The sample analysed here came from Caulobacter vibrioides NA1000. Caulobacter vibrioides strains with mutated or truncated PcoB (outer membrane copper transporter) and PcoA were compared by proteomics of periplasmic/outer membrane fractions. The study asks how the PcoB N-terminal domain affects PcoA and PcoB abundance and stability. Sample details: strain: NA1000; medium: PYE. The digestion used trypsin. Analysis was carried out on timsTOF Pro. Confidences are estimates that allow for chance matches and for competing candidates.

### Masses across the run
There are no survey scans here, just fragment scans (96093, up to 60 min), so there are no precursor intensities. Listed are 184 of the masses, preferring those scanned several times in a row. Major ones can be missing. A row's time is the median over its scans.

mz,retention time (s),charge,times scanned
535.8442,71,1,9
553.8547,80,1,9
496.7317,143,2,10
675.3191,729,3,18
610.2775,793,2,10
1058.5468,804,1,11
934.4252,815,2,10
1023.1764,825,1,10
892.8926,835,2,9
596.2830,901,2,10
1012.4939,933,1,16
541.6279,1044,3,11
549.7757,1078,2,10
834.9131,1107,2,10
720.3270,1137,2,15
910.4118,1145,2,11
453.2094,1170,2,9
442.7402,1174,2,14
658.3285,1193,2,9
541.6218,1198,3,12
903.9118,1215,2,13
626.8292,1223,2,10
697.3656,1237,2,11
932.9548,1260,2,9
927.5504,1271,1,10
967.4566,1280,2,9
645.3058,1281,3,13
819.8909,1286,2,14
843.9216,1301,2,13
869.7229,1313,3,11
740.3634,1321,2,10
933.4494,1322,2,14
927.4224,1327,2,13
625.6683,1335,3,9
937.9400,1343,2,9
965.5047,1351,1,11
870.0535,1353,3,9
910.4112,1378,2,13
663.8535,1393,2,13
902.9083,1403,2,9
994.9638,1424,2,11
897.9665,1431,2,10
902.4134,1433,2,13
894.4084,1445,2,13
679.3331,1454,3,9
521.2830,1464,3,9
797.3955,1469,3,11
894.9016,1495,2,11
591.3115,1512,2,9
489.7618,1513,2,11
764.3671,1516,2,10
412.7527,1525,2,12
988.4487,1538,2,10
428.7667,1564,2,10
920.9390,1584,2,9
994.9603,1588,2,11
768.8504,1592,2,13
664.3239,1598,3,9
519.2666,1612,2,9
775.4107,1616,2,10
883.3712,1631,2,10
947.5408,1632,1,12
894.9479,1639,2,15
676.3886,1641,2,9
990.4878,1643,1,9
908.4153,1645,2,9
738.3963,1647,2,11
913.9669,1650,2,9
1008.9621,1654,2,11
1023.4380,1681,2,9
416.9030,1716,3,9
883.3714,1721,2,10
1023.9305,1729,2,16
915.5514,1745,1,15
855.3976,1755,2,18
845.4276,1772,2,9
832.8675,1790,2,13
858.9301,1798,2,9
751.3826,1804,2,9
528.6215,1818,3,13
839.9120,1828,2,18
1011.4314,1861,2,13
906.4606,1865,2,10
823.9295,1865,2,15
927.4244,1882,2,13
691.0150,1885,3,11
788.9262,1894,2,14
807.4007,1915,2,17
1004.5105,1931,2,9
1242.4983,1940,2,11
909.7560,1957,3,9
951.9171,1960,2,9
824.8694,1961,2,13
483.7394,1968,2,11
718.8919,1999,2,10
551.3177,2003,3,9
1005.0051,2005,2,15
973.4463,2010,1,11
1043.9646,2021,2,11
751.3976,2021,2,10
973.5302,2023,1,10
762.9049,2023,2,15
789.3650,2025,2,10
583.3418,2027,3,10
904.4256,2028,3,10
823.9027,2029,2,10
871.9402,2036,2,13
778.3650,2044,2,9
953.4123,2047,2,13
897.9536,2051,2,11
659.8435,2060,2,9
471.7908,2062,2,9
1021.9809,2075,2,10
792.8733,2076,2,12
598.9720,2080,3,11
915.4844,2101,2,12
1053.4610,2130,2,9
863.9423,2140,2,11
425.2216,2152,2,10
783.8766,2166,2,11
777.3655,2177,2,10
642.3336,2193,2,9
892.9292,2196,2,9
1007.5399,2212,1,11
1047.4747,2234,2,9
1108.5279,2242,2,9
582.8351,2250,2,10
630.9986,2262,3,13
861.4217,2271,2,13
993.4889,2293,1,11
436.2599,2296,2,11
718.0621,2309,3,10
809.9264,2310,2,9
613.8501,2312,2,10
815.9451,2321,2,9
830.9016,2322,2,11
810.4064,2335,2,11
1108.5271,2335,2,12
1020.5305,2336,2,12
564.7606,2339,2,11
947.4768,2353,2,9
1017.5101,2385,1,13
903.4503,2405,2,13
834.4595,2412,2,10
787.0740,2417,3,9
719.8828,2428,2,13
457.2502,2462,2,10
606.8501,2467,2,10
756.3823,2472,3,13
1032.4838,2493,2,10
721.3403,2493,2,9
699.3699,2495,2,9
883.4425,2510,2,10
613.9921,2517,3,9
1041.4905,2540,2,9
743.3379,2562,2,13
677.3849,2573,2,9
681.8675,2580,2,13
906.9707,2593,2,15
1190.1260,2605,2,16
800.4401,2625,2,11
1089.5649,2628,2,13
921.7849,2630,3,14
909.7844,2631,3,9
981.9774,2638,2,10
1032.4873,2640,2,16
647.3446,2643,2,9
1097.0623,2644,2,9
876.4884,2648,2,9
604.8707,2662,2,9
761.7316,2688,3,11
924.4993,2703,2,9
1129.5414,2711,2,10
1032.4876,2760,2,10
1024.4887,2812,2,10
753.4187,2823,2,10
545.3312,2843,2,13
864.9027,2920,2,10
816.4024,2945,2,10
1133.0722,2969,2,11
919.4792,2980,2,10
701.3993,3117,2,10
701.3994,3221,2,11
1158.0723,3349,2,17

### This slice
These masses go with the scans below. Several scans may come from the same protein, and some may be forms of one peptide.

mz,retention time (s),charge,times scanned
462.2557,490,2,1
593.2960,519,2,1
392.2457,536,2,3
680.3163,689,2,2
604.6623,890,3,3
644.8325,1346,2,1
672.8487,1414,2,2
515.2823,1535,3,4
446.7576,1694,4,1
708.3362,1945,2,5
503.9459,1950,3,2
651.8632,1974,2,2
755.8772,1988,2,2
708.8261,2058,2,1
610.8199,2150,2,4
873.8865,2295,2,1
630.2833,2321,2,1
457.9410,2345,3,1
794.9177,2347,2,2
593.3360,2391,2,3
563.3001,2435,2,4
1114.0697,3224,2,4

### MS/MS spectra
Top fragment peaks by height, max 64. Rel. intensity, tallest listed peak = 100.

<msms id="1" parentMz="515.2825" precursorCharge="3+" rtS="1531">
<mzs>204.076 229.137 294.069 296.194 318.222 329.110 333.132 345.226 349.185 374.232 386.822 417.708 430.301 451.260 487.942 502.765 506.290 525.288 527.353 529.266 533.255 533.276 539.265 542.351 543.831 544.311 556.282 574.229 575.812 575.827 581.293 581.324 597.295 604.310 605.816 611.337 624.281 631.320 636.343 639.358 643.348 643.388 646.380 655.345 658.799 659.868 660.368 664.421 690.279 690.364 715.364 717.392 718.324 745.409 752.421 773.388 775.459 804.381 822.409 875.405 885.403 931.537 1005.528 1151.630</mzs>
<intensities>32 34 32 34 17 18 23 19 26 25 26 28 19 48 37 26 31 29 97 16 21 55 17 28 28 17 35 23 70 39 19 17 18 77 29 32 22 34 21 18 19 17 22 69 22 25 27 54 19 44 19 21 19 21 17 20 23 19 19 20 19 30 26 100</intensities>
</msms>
Matched peaks:
527.353: y5
575.812: y10^2
655.345: b12-NH3^2
664.421: y6
690.364: b13-H2O^2
611.337: y11^2
660.368: y12^2 iso1
659.868: y12^2
624.281: internal-PEIM[Oxidation]H
430.301: y4
715.364: b7-H2O
What it could be:
- QPPAPEIM[Oxidation]HPLVAK	probable, 90%

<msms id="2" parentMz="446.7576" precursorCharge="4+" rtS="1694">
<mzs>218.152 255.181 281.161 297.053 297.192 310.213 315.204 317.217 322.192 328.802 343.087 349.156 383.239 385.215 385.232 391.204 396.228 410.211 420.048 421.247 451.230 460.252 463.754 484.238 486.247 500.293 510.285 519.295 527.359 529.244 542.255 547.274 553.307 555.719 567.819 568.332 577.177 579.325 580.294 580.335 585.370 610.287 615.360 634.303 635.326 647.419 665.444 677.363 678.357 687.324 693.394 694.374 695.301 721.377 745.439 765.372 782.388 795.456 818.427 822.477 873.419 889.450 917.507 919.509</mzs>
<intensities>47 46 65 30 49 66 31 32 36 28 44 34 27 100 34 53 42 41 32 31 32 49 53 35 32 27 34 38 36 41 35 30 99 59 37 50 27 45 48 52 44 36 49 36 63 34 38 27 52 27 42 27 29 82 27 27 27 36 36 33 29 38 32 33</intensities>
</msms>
Matched peaks:
385.215: b4
281.161: b6-H2O^2
218.152: y2
579.325: b6
519.295: y9^2
567.819: y10^2
527.359: y5
795.456: y7
510.285: y9-H2O^2
317.217: y3
What it could be:
- AGKQPPAPEIMHPLVAK	probable, 90%

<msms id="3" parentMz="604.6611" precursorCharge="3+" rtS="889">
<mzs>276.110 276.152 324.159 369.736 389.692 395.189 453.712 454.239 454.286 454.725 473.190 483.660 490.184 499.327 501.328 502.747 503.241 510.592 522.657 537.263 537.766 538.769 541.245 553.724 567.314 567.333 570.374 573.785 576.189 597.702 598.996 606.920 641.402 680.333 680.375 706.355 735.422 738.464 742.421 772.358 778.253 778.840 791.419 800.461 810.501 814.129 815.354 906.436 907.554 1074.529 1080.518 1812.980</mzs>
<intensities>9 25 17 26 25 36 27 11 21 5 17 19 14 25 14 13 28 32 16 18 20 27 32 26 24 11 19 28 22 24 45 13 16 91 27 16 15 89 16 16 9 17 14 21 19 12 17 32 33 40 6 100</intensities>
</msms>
Matched peaks:
680.333: b6
738.464: y7
598.996: precursor-NH3^3
1074.529: b10
906.436: b8
453.712: b8^2
369.736: y7^2
276.152: b5^2
499.327: y4
537.766: b10^2
570.374: y5
324.159: internal-PEP
641.402: y6
454.239: b4
What it could be:
- ARPEPEPEPAPAAKPVR	confident, 99%

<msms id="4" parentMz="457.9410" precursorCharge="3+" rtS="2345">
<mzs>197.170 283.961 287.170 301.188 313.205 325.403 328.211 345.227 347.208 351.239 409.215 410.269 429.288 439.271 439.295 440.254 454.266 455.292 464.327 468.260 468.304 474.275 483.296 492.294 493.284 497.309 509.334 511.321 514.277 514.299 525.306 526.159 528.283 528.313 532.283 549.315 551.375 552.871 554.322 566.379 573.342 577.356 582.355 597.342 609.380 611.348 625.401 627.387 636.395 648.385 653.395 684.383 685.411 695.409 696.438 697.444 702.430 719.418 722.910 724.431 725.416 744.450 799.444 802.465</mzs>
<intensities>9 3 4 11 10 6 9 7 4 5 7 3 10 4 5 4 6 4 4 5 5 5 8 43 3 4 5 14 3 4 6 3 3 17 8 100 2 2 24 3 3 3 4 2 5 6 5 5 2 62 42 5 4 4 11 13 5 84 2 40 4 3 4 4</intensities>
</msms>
Matched peaks:
549.315: y5
719.418: y7
648.385: y6
492.294: y4
653.395: b7
724.431: b8
554.322: b6
696.438: a8
532.283: y5-NH3
345.227: y3
625.401: a7
439.271: b5-H2O
440.254: b5-NH3
287.170: b3
514.299: b11^2
What it could be:
- KASGLPVAVGFGIR	confident, 99%

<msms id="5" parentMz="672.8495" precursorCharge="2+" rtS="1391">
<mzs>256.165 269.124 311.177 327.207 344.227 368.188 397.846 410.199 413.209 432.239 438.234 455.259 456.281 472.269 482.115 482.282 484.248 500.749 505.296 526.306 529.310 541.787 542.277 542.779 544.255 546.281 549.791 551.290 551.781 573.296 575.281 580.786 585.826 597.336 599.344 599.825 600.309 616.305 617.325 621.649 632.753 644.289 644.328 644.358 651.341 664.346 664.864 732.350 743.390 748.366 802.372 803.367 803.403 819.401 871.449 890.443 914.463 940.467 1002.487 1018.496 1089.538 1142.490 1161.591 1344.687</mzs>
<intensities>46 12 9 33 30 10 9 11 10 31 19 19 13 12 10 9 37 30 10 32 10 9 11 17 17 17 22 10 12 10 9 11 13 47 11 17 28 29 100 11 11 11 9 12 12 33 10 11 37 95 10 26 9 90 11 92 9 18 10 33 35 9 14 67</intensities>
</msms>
Matched peaks:
617.325: y5
748.366: y6
890.443: y8
819.401: y7
1344.687: precursor
597.336: b7
256.165: b3
1089.538: y10
664.346: precursor-NH3^2
327.207: b4
1018.496: y9
526.306: b6
432.239: y3
500.749: y9-H2O^2
616.305: y12^2
600.309: y5-NH3
549.791: b11^2
455.259: b5
438.234: b5-NH3
546.281: y4
410.199: y7^2
580.786: y11^2
802.372: y7-NH3
What it could be:
- LAAAQAAMANK[Carbamidomethyl]VE	likely, 70%
- something else	unlikely, 30%

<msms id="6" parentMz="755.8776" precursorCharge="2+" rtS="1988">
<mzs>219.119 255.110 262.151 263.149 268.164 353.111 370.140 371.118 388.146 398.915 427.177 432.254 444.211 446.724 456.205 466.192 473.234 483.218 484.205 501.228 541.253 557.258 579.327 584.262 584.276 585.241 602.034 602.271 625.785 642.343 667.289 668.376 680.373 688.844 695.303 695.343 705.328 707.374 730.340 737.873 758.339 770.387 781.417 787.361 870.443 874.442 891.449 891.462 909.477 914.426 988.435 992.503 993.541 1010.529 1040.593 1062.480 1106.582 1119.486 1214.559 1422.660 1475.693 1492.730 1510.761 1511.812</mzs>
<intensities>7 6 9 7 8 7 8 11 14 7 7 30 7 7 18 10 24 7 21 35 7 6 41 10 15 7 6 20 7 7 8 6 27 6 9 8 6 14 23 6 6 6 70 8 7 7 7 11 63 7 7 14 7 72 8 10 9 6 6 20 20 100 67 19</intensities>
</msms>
Matched peaks:
1010.529: y9
781.417: y7
909.477: y8
579.327: y5
501.228: b5
432.254: y4
680.373: y6
473.234: a5
730.340: b7
484.205: b5-NH3
602.271: b6
388.146: b4
992.503: y9-H2O
891.462: y8-H2O
371.118: b4-NH3
584.262: b6-H2O
1062.480: b10-NH3
262.151: y2
1106.582: y10-NH3
370.140: b4-H2O
914.426: b9-H2O
483.218: b5-H2O
585.241: b6-NH3
444.211: internal-TNDL
446.724: y8-NH3^2
1119.486: b11-NH3
255.110: b3-H2O
What it could be:
- GTNDLTQTTFGISR	confident, 99%

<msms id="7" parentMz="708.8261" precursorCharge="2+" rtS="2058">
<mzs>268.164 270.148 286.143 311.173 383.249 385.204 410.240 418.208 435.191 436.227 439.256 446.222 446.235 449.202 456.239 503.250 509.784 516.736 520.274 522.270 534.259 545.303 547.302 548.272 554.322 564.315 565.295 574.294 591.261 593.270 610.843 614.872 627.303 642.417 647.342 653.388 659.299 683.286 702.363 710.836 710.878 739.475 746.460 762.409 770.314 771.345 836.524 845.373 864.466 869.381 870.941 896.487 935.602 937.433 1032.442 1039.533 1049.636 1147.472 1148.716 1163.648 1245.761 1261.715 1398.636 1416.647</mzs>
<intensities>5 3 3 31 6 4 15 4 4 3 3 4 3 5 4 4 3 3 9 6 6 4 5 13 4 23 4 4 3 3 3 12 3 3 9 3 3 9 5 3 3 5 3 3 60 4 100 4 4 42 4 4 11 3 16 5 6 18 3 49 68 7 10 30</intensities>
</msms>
Matched peaks: -
What it could be: no confident match

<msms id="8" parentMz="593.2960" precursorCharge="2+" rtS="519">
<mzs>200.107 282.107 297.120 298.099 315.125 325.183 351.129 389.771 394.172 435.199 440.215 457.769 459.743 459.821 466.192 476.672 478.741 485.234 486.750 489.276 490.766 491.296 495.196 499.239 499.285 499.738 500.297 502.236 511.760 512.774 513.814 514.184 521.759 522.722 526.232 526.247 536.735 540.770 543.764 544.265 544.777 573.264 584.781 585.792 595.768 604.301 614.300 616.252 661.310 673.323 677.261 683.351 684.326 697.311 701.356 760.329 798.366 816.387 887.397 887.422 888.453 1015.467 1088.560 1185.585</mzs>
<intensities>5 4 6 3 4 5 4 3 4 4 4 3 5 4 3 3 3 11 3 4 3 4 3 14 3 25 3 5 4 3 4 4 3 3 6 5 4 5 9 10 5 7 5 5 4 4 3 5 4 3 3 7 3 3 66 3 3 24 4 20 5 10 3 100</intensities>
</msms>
Matched peaks:
1185.585: precursor
701.356: y6
499.738: y9-NH3^2
816.387: y7
887.422: y8
499.239: y9-H2O^2
485.234: b5
544.265: y10^2 iso1
1015.467: y9
543.764: y10^2
683.351: y6-H2O
584.781: precursor-NH3^2
604.301: y5
489.276: y4
684.326: y6-NH3
697.311: b7
798.366: y7-H2O
What it could be:
- VAQADPDADRK	confident, 99%

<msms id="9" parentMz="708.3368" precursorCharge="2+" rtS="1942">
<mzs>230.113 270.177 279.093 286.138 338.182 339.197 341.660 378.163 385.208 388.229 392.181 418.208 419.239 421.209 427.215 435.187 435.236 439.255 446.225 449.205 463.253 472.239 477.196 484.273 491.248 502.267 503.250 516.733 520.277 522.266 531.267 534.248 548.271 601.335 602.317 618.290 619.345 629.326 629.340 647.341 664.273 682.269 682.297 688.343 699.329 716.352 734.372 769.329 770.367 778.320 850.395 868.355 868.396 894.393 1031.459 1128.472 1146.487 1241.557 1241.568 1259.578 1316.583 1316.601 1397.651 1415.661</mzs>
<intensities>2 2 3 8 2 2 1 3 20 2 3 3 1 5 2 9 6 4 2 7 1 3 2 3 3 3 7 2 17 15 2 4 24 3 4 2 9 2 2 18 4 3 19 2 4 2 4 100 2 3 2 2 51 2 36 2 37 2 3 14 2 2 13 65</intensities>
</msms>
Matched peaks:
769.329: y6
1415.661: precursor
868.396: y7
1146.487: y9
1031.459: y8
548.271: b5
385.208: b4
682.297: y5
647.341: b6
520.277: a5
522.266: y4
1259.578: y10
619.345: a6
286.138: internal-GLD
449.205: internal-GLDY
435.236: y3
699.329: precursor-H2O^2
734.372: b7
378.163: internal-DYV
418.208: y3-NH3
392.181: internal-LDY
491.248: internal-LDYV
1316.601: y11
894.393: b8
629.326: b6-H2O
1128.472: y9-H2O
270.177: b3
1241.557: b11
338.182: y2
What it could be:
- VGLDYVSC[Carbamidomethyl]SPYR	confident, 99%

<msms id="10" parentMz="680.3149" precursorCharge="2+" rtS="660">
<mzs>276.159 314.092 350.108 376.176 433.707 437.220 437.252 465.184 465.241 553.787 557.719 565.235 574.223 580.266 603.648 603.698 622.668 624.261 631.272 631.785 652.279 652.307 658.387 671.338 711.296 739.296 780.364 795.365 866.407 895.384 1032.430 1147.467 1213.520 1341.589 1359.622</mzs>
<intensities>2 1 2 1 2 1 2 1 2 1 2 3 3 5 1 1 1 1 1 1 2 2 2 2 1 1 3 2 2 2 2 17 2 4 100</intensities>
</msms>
Matched peaks:
1359.622: precursor
1147.467: y10
580.266: b5
565.235: y10-H2O^2
780.364: y7
1032.430: y9
795.365: b7
895.384: y8
652.307: y6
276.159: y2
465.241: b4
866.407: b8
1213.520: b11
437.252: a4
433.707: b8^2
What it could be:
- VIDHDQSASMEK	confident, 99%

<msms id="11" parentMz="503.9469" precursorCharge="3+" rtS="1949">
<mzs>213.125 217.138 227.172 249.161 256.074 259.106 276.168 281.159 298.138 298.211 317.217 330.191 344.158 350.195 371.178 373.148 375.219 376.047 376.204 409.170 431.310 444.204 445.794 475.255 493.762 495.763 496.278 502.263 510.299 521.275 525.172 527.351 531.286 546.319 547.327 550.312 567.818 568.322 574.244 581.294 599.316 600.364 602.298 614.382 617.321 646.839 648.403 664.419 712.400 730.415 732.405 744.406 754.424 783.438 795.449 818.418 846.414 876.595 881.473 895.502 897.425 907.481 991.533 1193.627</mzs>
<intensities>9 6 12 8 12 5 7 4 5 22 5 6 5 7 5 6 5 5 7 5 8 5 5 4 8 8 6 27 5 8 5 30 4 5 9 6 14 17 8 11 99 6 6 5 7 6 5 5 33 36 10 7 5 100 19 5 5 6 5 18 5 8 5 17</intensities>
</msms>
Matched peaks: -
What it could be: no peptide assigned

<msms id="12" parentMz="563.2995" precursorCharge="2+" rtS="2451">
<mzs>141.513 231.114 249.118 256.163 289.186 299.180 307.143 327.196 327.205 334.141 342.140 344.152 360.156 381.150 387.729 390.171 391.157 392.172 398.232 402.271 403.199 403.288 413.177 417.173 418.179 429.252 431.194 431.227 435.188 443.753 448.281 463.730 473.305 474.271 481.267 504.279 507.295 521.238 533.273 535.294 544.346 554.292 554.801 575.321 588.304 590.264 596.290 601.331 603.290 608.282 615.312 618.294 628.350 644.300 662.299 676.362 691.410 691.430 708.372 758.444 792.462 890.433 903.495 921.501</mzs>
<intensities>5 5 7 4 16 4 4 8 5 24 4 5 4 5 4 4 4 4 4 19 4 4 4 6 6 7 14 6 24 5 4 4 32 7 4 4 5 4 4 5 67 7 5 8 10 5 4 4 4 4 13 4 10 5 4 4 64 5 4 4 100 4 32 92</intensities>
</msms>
Matched peaks:
792.462: y8
921.501: y9
544.346: y6
691.410: y7
903.495: y9-H2O
473.305: y5
334.141: b3
435.188: b4
402.271: y4
289.186: y3
554.292: precursor-H2O^2
417.173: b4-H2O
327.205: internal-AALA
387.729: y8-H2O^2
256.163: internal-AAL
890.433: b9-H2O
What it could be:
- GFETFAALAAK	confident, 99%

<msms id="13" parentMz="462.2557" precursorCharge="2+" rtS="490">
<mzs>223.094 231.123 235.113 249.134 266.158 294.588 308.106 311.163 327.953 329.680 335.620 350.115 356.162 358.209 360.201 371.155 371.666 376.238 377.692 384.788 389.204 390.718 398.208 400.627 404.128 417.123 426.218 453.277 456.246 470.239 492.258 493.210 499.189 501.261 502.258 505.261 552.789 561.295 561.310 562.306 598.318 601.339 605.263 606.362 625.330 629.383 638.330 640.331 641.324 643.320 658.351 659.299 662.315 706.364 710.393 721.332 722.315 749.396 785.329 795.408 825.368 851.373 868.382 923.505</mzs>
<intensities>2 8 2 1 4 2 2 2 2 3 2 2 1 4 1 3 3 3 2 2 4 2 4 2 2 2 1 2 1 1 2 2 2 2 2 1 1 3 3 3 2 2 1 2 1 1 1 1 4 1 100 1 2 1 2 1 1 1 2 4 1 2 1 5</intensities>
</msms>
Matched peaks:
658.351: y6
923.505: precursor
641.324: y6-NH3
398.208: y7^2
266.158: b2
358.209: y3-NH3
389.204: y7-H2O^2
795.408: y7
561.295: y5
329.680: y6^2
371.155: internal-PGES
640.331: y6-H2O
249.134: b2-NH3
749.396: b7
What it could be:
- KHPGESLR	probable, 95%

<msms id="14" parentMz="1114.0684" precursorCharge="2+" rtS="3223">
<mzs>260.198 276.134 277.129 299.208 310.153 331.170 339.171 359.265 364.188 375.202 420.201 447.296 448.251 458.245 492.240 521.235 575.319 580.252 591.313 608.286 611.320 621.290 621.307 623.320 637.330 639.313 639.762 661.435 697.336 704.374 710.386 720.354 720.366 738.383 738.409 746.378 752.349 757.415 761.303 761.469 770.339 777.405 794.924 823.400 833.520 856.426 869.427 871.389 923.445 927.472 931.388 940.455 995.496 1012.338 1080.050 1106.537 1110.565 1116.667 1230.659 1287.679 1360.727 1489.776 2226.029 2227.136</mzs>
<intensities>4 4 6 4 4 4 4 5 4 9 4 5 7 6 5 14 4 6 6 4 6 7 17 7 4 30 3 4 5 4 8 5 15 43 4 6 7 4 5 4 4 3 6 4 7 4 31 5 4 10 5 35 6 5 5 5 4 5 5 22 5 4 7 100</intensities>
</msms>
Matched peaks:
2227.136: precursor
738.383: b7
940.455: b9
869.427: b8
639.313: b6
1287.679: y13
621.307: b6-H2O
720.366: b7-H2O
375.202: b4
710.386: a7
611.320: a6
794.924: y16^2
458.245: b5-H2O
359.265: y3
1230.659: y12
364.188: internal-VTY
761.469: y7
276.134: b3
260.198: y2
What it could be:
- AGFVTYVMAGDPDAATTLSVLK	probable, 90%

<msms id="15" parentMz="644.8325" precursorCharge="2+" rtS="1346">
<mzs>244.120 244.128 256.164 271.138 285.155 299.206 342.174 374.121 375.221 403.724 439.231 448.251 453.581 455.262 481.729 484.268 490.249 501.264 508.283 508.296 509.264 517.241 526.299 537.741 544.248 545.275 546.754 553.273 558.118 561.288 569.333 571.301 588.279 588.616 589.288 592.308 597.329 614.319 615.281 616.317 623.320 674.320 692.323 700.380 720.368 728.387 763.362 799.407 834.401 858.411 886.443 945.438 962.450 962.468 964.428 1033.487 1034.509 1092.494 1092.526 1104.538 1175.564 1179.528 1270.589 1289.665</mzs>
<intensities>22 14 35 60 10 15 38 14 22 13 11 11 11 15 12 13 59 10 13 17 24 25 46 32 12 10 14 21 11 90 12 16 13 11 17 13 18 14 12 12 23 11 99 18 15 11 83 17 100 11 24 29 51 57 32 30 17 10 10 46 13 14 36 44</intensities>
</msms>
Matched peaks:
834.401: y8
692.323: y6
561.288: y5
763.362: y7
271.138: internal-AAQ
490.249: y4
962.468: y9
526.299: b6
1104.538: y11
342.174: internal-AAAQ
256.164: b3
1033.487: y10
945.438: y9-NH3
517.241: y10^2
509.264: b6-NH3
375.221: y3
597.329: b7
700.380: a8
799.407: b9
571.301: b12^2
455.262: b5
244.128: internal-N[Deamidated]K
588.279: y12^2
1175.564: y12
508.283: b6-H2O
569.333: a7
544.248: y11-NH3^2
481.729: y9^2
728.387: b8
674.320: y6-H2O
What it could be:
- LAAAQAAMAN[Deamidated]KVE	confident, 99%

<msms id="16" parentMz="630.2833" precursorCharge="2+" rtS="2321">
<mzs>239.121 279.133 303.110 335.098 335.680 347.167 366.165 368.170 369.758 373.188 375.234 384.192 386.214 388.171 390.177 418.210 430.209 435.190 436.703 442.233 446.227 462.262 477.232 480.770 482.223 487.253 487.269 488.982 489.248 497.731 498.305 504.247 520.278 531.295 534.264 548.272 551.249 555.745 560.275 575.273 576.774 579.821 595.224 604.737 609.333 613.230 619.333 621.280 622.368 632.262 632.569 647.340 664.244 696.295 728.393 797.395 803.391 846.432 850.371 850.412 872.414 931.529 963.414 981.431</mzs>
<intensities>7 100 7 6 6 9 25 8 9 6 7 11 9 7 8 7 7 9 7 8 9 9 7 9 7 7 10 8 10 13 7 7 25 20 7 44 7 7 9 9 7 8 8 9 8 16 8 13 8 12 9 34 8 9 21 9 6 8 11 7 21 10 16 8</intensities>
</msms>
Against scan 9, this peptide measures about 156.11 Da lighter. Recurring here: scan 9's b5 and b6. Shifted by that mass: that scan's y3 to 279.133 (y2 here), y4 to 366.165 (y3 here), y6 to 613.230 (y5 here).
Matched peaks:
279.133: y2
548.272: b5
647.340: b6
366.165: y3
520.278: a5
613.230: y5
963.414: b9-H2O
621.280: precursor-H2O^2
981.431: b9
595.224: y5-H2O
What it could be:
- VGLDYVSC[Carbamidomethyl]SPY	likely, 65%
- something else	unlikely, 35%

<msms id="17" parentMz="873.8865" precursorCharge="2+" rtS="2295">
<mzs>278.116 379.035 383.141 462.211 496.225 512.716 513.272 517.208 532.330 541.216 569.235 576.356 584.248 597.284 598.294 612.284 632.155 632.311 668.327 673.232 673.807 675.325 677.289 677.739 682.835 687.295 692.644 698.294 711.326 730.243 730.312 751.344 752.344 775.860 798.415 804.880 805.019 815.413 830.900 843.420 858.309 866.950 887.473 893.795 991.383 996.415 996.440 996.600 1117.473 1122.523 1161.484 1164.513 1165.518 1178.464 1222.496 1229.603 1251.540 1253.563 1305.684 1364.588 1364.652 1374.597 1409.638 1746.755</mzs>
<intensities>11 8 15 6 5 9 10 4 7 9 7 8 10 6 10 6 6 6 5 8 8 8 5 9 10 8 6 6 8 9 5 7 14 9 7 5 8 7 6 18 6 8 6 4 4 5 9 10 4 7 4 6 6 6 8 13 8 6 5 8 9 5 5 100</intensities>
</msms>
Matched peaks:
1746.755: precursor
383.141: y3
775.860: b16-H2O^2
673.807: b14-H2O^2
711.326: b15^2
1251.540: b13
751.344: y7
1165.518: b12 iso1
1164.513: b12
612.284: b6-H2O
496.225: y4
996.415: b10
1117.473: y11
What it could be:
- LGIC[Carbamidomethyl]GEHGGDPASIGFC[Carbamidomethyl]	probable, 85%
- something else	unlikely, 15%

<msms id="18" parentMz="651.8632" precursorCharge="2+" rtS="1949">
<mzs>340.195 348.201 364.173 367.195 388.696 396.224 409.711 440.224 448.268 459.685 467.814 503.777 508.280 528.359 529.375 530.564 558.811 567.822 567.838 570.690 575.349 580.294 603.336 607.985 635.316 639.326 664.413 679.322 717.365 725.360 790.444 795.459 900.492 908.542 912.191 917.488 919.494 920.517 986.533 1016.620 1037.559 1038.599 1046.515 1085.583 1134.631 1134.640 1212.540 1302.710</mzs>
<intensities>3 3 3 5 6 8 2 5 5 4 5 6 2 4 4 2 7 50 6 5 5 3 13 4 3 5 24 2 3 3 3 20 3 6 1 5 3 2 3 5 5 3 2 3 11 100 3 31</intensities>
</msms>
Matched peaks:
567.822: y10^2
664.413: y6
795.459: y7
603.336: y11^2
1134.631: y10
558.811: y10-H2O^2
388.696: b7^2
908.542: y8
639.326: b6
1085.583: b10
508.280: b5
What it could be:
- PAPEIMHPLVAK	confident, 99%

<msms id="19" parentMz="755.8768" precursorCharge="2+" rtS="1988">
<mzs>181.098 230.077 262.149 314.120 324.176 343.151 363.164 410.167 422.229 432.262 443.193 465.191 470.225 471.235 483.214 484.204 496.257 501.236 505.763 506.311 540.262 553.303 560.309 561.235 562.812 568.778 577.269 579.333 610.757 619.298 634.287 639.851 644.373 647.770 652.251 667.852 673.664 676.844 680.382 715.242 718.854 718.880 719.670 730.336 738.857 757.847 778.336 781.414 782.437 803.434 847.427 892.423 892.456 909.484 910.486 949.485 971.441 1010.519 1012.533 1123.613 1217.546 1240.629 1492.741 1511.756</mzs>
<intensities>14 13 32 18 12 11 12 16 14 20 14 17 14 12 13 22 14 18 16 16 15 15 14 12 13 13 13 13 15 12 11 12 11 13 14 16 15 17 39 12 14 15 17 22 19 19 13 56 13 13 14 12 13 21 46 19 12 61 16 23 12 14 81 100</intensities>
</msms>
The same precursor as scan 6 and at about the same time. Shared peaks include scan 6's b7, y2, y4, y5, y6, y7, y8 and y9.
Matched peaks:
1010.519: y9
781.414: y7
680.382: y6
262.149: y2
1123.613: y10
484.204: b5-NH3
730.336: b7
909.484: y8
432.262: y4
501.236: b5
676.844: y12^2
505.763: y9^2
553.303: y10-H2O^2
718.854: y13-NH3^2
483.214: b5-H2O
579.333: y5
892.456: y8-NH3
What it could be:
- GTNDLTQTTFGISR	confident, 99%

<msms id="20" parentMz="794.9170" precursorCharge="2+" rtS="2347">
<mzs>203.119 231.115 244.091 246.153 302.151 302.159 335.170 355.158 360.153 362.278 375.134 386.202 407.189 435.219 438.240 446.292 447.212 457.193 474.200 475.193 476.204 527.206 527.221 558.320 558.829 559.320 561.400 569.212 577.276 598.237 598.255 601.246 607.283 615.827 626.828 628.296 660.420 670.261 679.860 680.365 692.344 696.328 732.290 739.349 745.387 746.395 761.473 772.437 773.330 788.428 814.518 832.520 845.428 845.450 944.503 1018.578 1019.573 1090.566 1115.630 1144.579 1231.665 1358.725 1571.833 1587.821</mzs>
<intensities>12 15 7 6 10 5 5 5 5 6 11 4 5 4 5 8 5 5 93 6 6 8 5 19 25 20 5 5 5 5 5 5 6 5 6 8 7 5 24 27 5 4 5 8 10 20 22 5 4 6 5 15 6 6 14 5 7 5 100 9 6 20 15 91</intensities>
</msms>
Matched peaks:
1115.630: y11
474.200: b5
680.365: y14^2 iso1
679.860: y14^2
761.473: y7
1358.725: y14
558.320: y11^2
832.520: y8
231.115: b2
203.119: a2
375.134: internal-MAGD
745.387: y15^2
302.151: b3
446.292: y4
244.091: internal-AGD
660.420: y6
355.158: internal-PDAA
615.827: y12^2
814.518: y8-H2O
1018.578: y10
What it could be:
- VMAGDPDAATTLSVLK	confident, 99%

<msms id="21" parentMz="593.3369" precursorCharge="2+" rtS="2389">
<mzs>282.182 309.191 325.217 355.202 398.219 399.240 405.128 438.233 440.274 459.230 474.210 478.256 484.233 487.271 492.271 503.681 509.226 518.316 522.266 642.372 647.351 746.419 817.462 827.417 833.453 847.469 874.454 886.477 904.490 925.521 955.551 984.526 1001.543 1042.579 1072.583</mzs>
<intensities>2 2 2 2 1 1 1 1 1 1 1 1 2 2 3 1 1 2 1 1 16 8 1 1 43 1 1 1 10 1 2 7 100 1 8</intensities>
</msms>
Matched peaks:
1001.543: y9
833.453: y7
647.351: y5
904.490: y8
1072.583: y10
746.419: y6
984.526: y9-NH3
492.271: y9-H2O^2
518.316: y4
282.182: b3
459.230: internal-VEMV
886.477: y8-H2O
What it could be:
- LAPASVEMVLR	confident, 99%

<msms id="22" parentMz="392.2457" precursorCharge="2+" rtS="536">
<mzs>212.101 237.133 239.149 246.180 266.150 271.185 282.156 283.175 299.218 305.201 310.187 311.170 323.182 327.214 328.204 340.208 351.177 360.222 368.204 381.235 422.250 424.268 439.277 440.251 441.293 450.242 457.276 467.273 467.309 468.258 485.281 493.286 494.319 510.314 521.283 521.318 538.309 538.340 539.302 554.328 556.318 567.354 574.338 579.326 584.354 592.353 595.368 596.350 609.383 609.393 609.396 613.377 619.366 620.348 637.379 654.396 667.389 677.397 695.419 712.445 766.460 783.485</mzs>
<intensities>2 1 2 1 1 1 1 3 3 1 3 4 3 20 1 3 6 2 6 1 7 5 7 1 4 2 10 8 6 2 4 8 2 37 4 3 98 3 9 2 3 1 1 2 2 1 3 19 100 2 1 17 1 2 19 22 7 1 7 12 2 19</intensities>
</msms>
Matched peaks:
609.383: a6
538.309: b5
510.314: a5
327.214: b3
596.350: y5-NH3
637.379: b6
783.485: precursor
613.377: y5
712.445: y6
457.276: y4
467.273: internal-VRPN
695.419: y6-NH3
368.204: internal-RPN
424.268: b4
311.170: internal-PNV
521.283: b5-NH3
299.218: a3
310.187: b3-NH3
212.101: internal-PN
360.222: y3
620.348: b6-NH3
440.251: y4-NH3
619.366: b6-H2O
246.180: y2
What it could be:
- AVRPNVK	confident, 99%

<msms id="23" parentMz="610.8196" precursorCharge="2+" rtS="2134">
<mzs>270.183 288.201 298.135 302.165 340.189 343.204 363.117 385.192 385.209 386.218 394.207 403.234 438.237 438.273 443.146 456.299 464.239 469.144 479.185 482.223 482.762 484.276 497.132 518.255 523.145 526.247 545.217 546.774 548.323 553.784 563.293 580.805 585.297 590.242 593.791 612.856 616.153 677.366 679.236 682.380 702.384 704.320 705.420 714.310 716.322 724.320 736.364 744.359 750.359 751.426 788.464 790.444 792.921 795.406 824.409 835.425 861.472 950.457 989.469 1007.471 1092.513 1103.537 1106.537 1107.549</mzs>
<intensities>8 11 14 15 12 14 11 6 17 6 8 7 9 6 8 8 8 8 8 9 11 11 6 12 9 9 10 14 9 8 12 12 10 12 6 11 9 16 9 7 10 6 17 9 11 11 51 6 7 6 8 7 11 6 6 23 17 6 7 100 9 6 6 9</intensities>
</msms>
Matched peaks: -
What it could be: unidentified
Part of the spectrum fits: LVGDVAFDEVR, charge 2, m/z 610.32; its peaks: b3 270.183, b4 385.209, b5 484.276, y4 518.255, b7 702.384, y6 736.364, y8 950.457

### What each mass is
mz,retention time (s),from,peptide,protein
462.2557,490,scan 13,KHPGESLR,cysD
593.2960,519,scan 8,VAQADPDADRK,ftsK
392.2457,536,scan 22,AVRPNVK,"Pyruvate, phosphate dikinase (A0A0H3C7L8)"
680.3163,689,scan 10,VIDHDQSASMEK,cysD
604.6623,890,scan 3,ARPEPEPEPAPAAKPVR,ftsK
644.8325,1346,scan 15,LAAAQAAMAN[Deamidated]KVE,"Pyruvate, phosphate dikinase (A0A0H3C7L8)"
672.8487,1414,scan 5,LAAAQAAMANK[Carbamidomethyl]VE (uncertain),"Pyruvate, phosphate dikinase (A0A0H3C7L8), if the peptide is right"
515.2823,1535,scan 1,QPPAPEIM[Oxidation]HPLVAK,"Pyruvate, phosphate dikinase (A0A0H3C7L8)"
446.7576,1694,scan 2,AGKQPPAPEIMHPLVAK,"Pyruvate, phosphate dikinase (A0A0H3C7L8)"
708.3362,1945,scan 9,VGLDYVSC[Carbamidomethyl]SPYR,"Pyruvate, phosphate dikinase (A0A0H3C7L8)"
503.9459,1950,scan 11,no label,-
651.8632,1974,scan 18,PAPEIMHPLVAK,"Pyruvate, phosphate dikinase (A0A0H3C7L8)"
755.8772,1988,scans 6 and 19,GTNDLTQTTFGISR,"Pyruvate, phosphate dikinase (A0A0H3C7L8)"
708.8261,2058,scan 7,no label,-
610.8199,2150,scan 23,no label,-
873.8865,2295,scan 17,LGIC[Carbamidomethyl]GEHGGDPASIGFC[Carbamidomethyl],"Pyruvate, phosphate dikinase (A0A0H3C7L8)"
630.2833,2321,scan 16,VGLDYVSC[Carbamidomethyl]SPY (uncertain),"Pyruvate, phosphate dikinase (A0A0H3C7L8), if the peptide is right"
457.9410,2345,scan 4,KASGLPVAVGFGIR,trpA
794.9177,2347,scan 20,VMAGDPDAATTLSVLK,trpA
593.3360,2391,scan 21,LAPASVEMVLR,Uncharacterized protein (A0A0H3C9P1)
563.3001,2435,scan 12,GFETFAALAAK,trpA
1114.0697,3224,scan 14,AGFVTYVMAGDPDAATTLSVLK,trpA

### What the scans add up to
- Scans 1, 2, 6, 9, 15, 17, 18, 19 and 22: 8 peptides of Pyruvate, phosphate dikinase (CCNA_01538, A0A0H3C7L8). These scans cover residues 714-730, 786-799, 841-864, 867-878 and 884-896 of its 896 residues. Scans 5 and 16 may belong here too.
- Scans 3 and 8: 2 peptides of DNA translocase FtsK (ftsK, Q9A262). These scans cover residues 101-111 and 212-228 of its 819 residues.
- Scans 4, 12, 14 and 20: 4 peptides of Tryptophan synthase alpha chain (trpA, B8H661). These scans cover residues 19-40, 112-122 and 204-217 of its 275 residues.
- Scans 10 and 13: 2 peptides of Sulfate adenylyltransferase subunit 2 (cysD, Q9A881). These scans cover residues 184-191 and 293-304 of its 311 residues.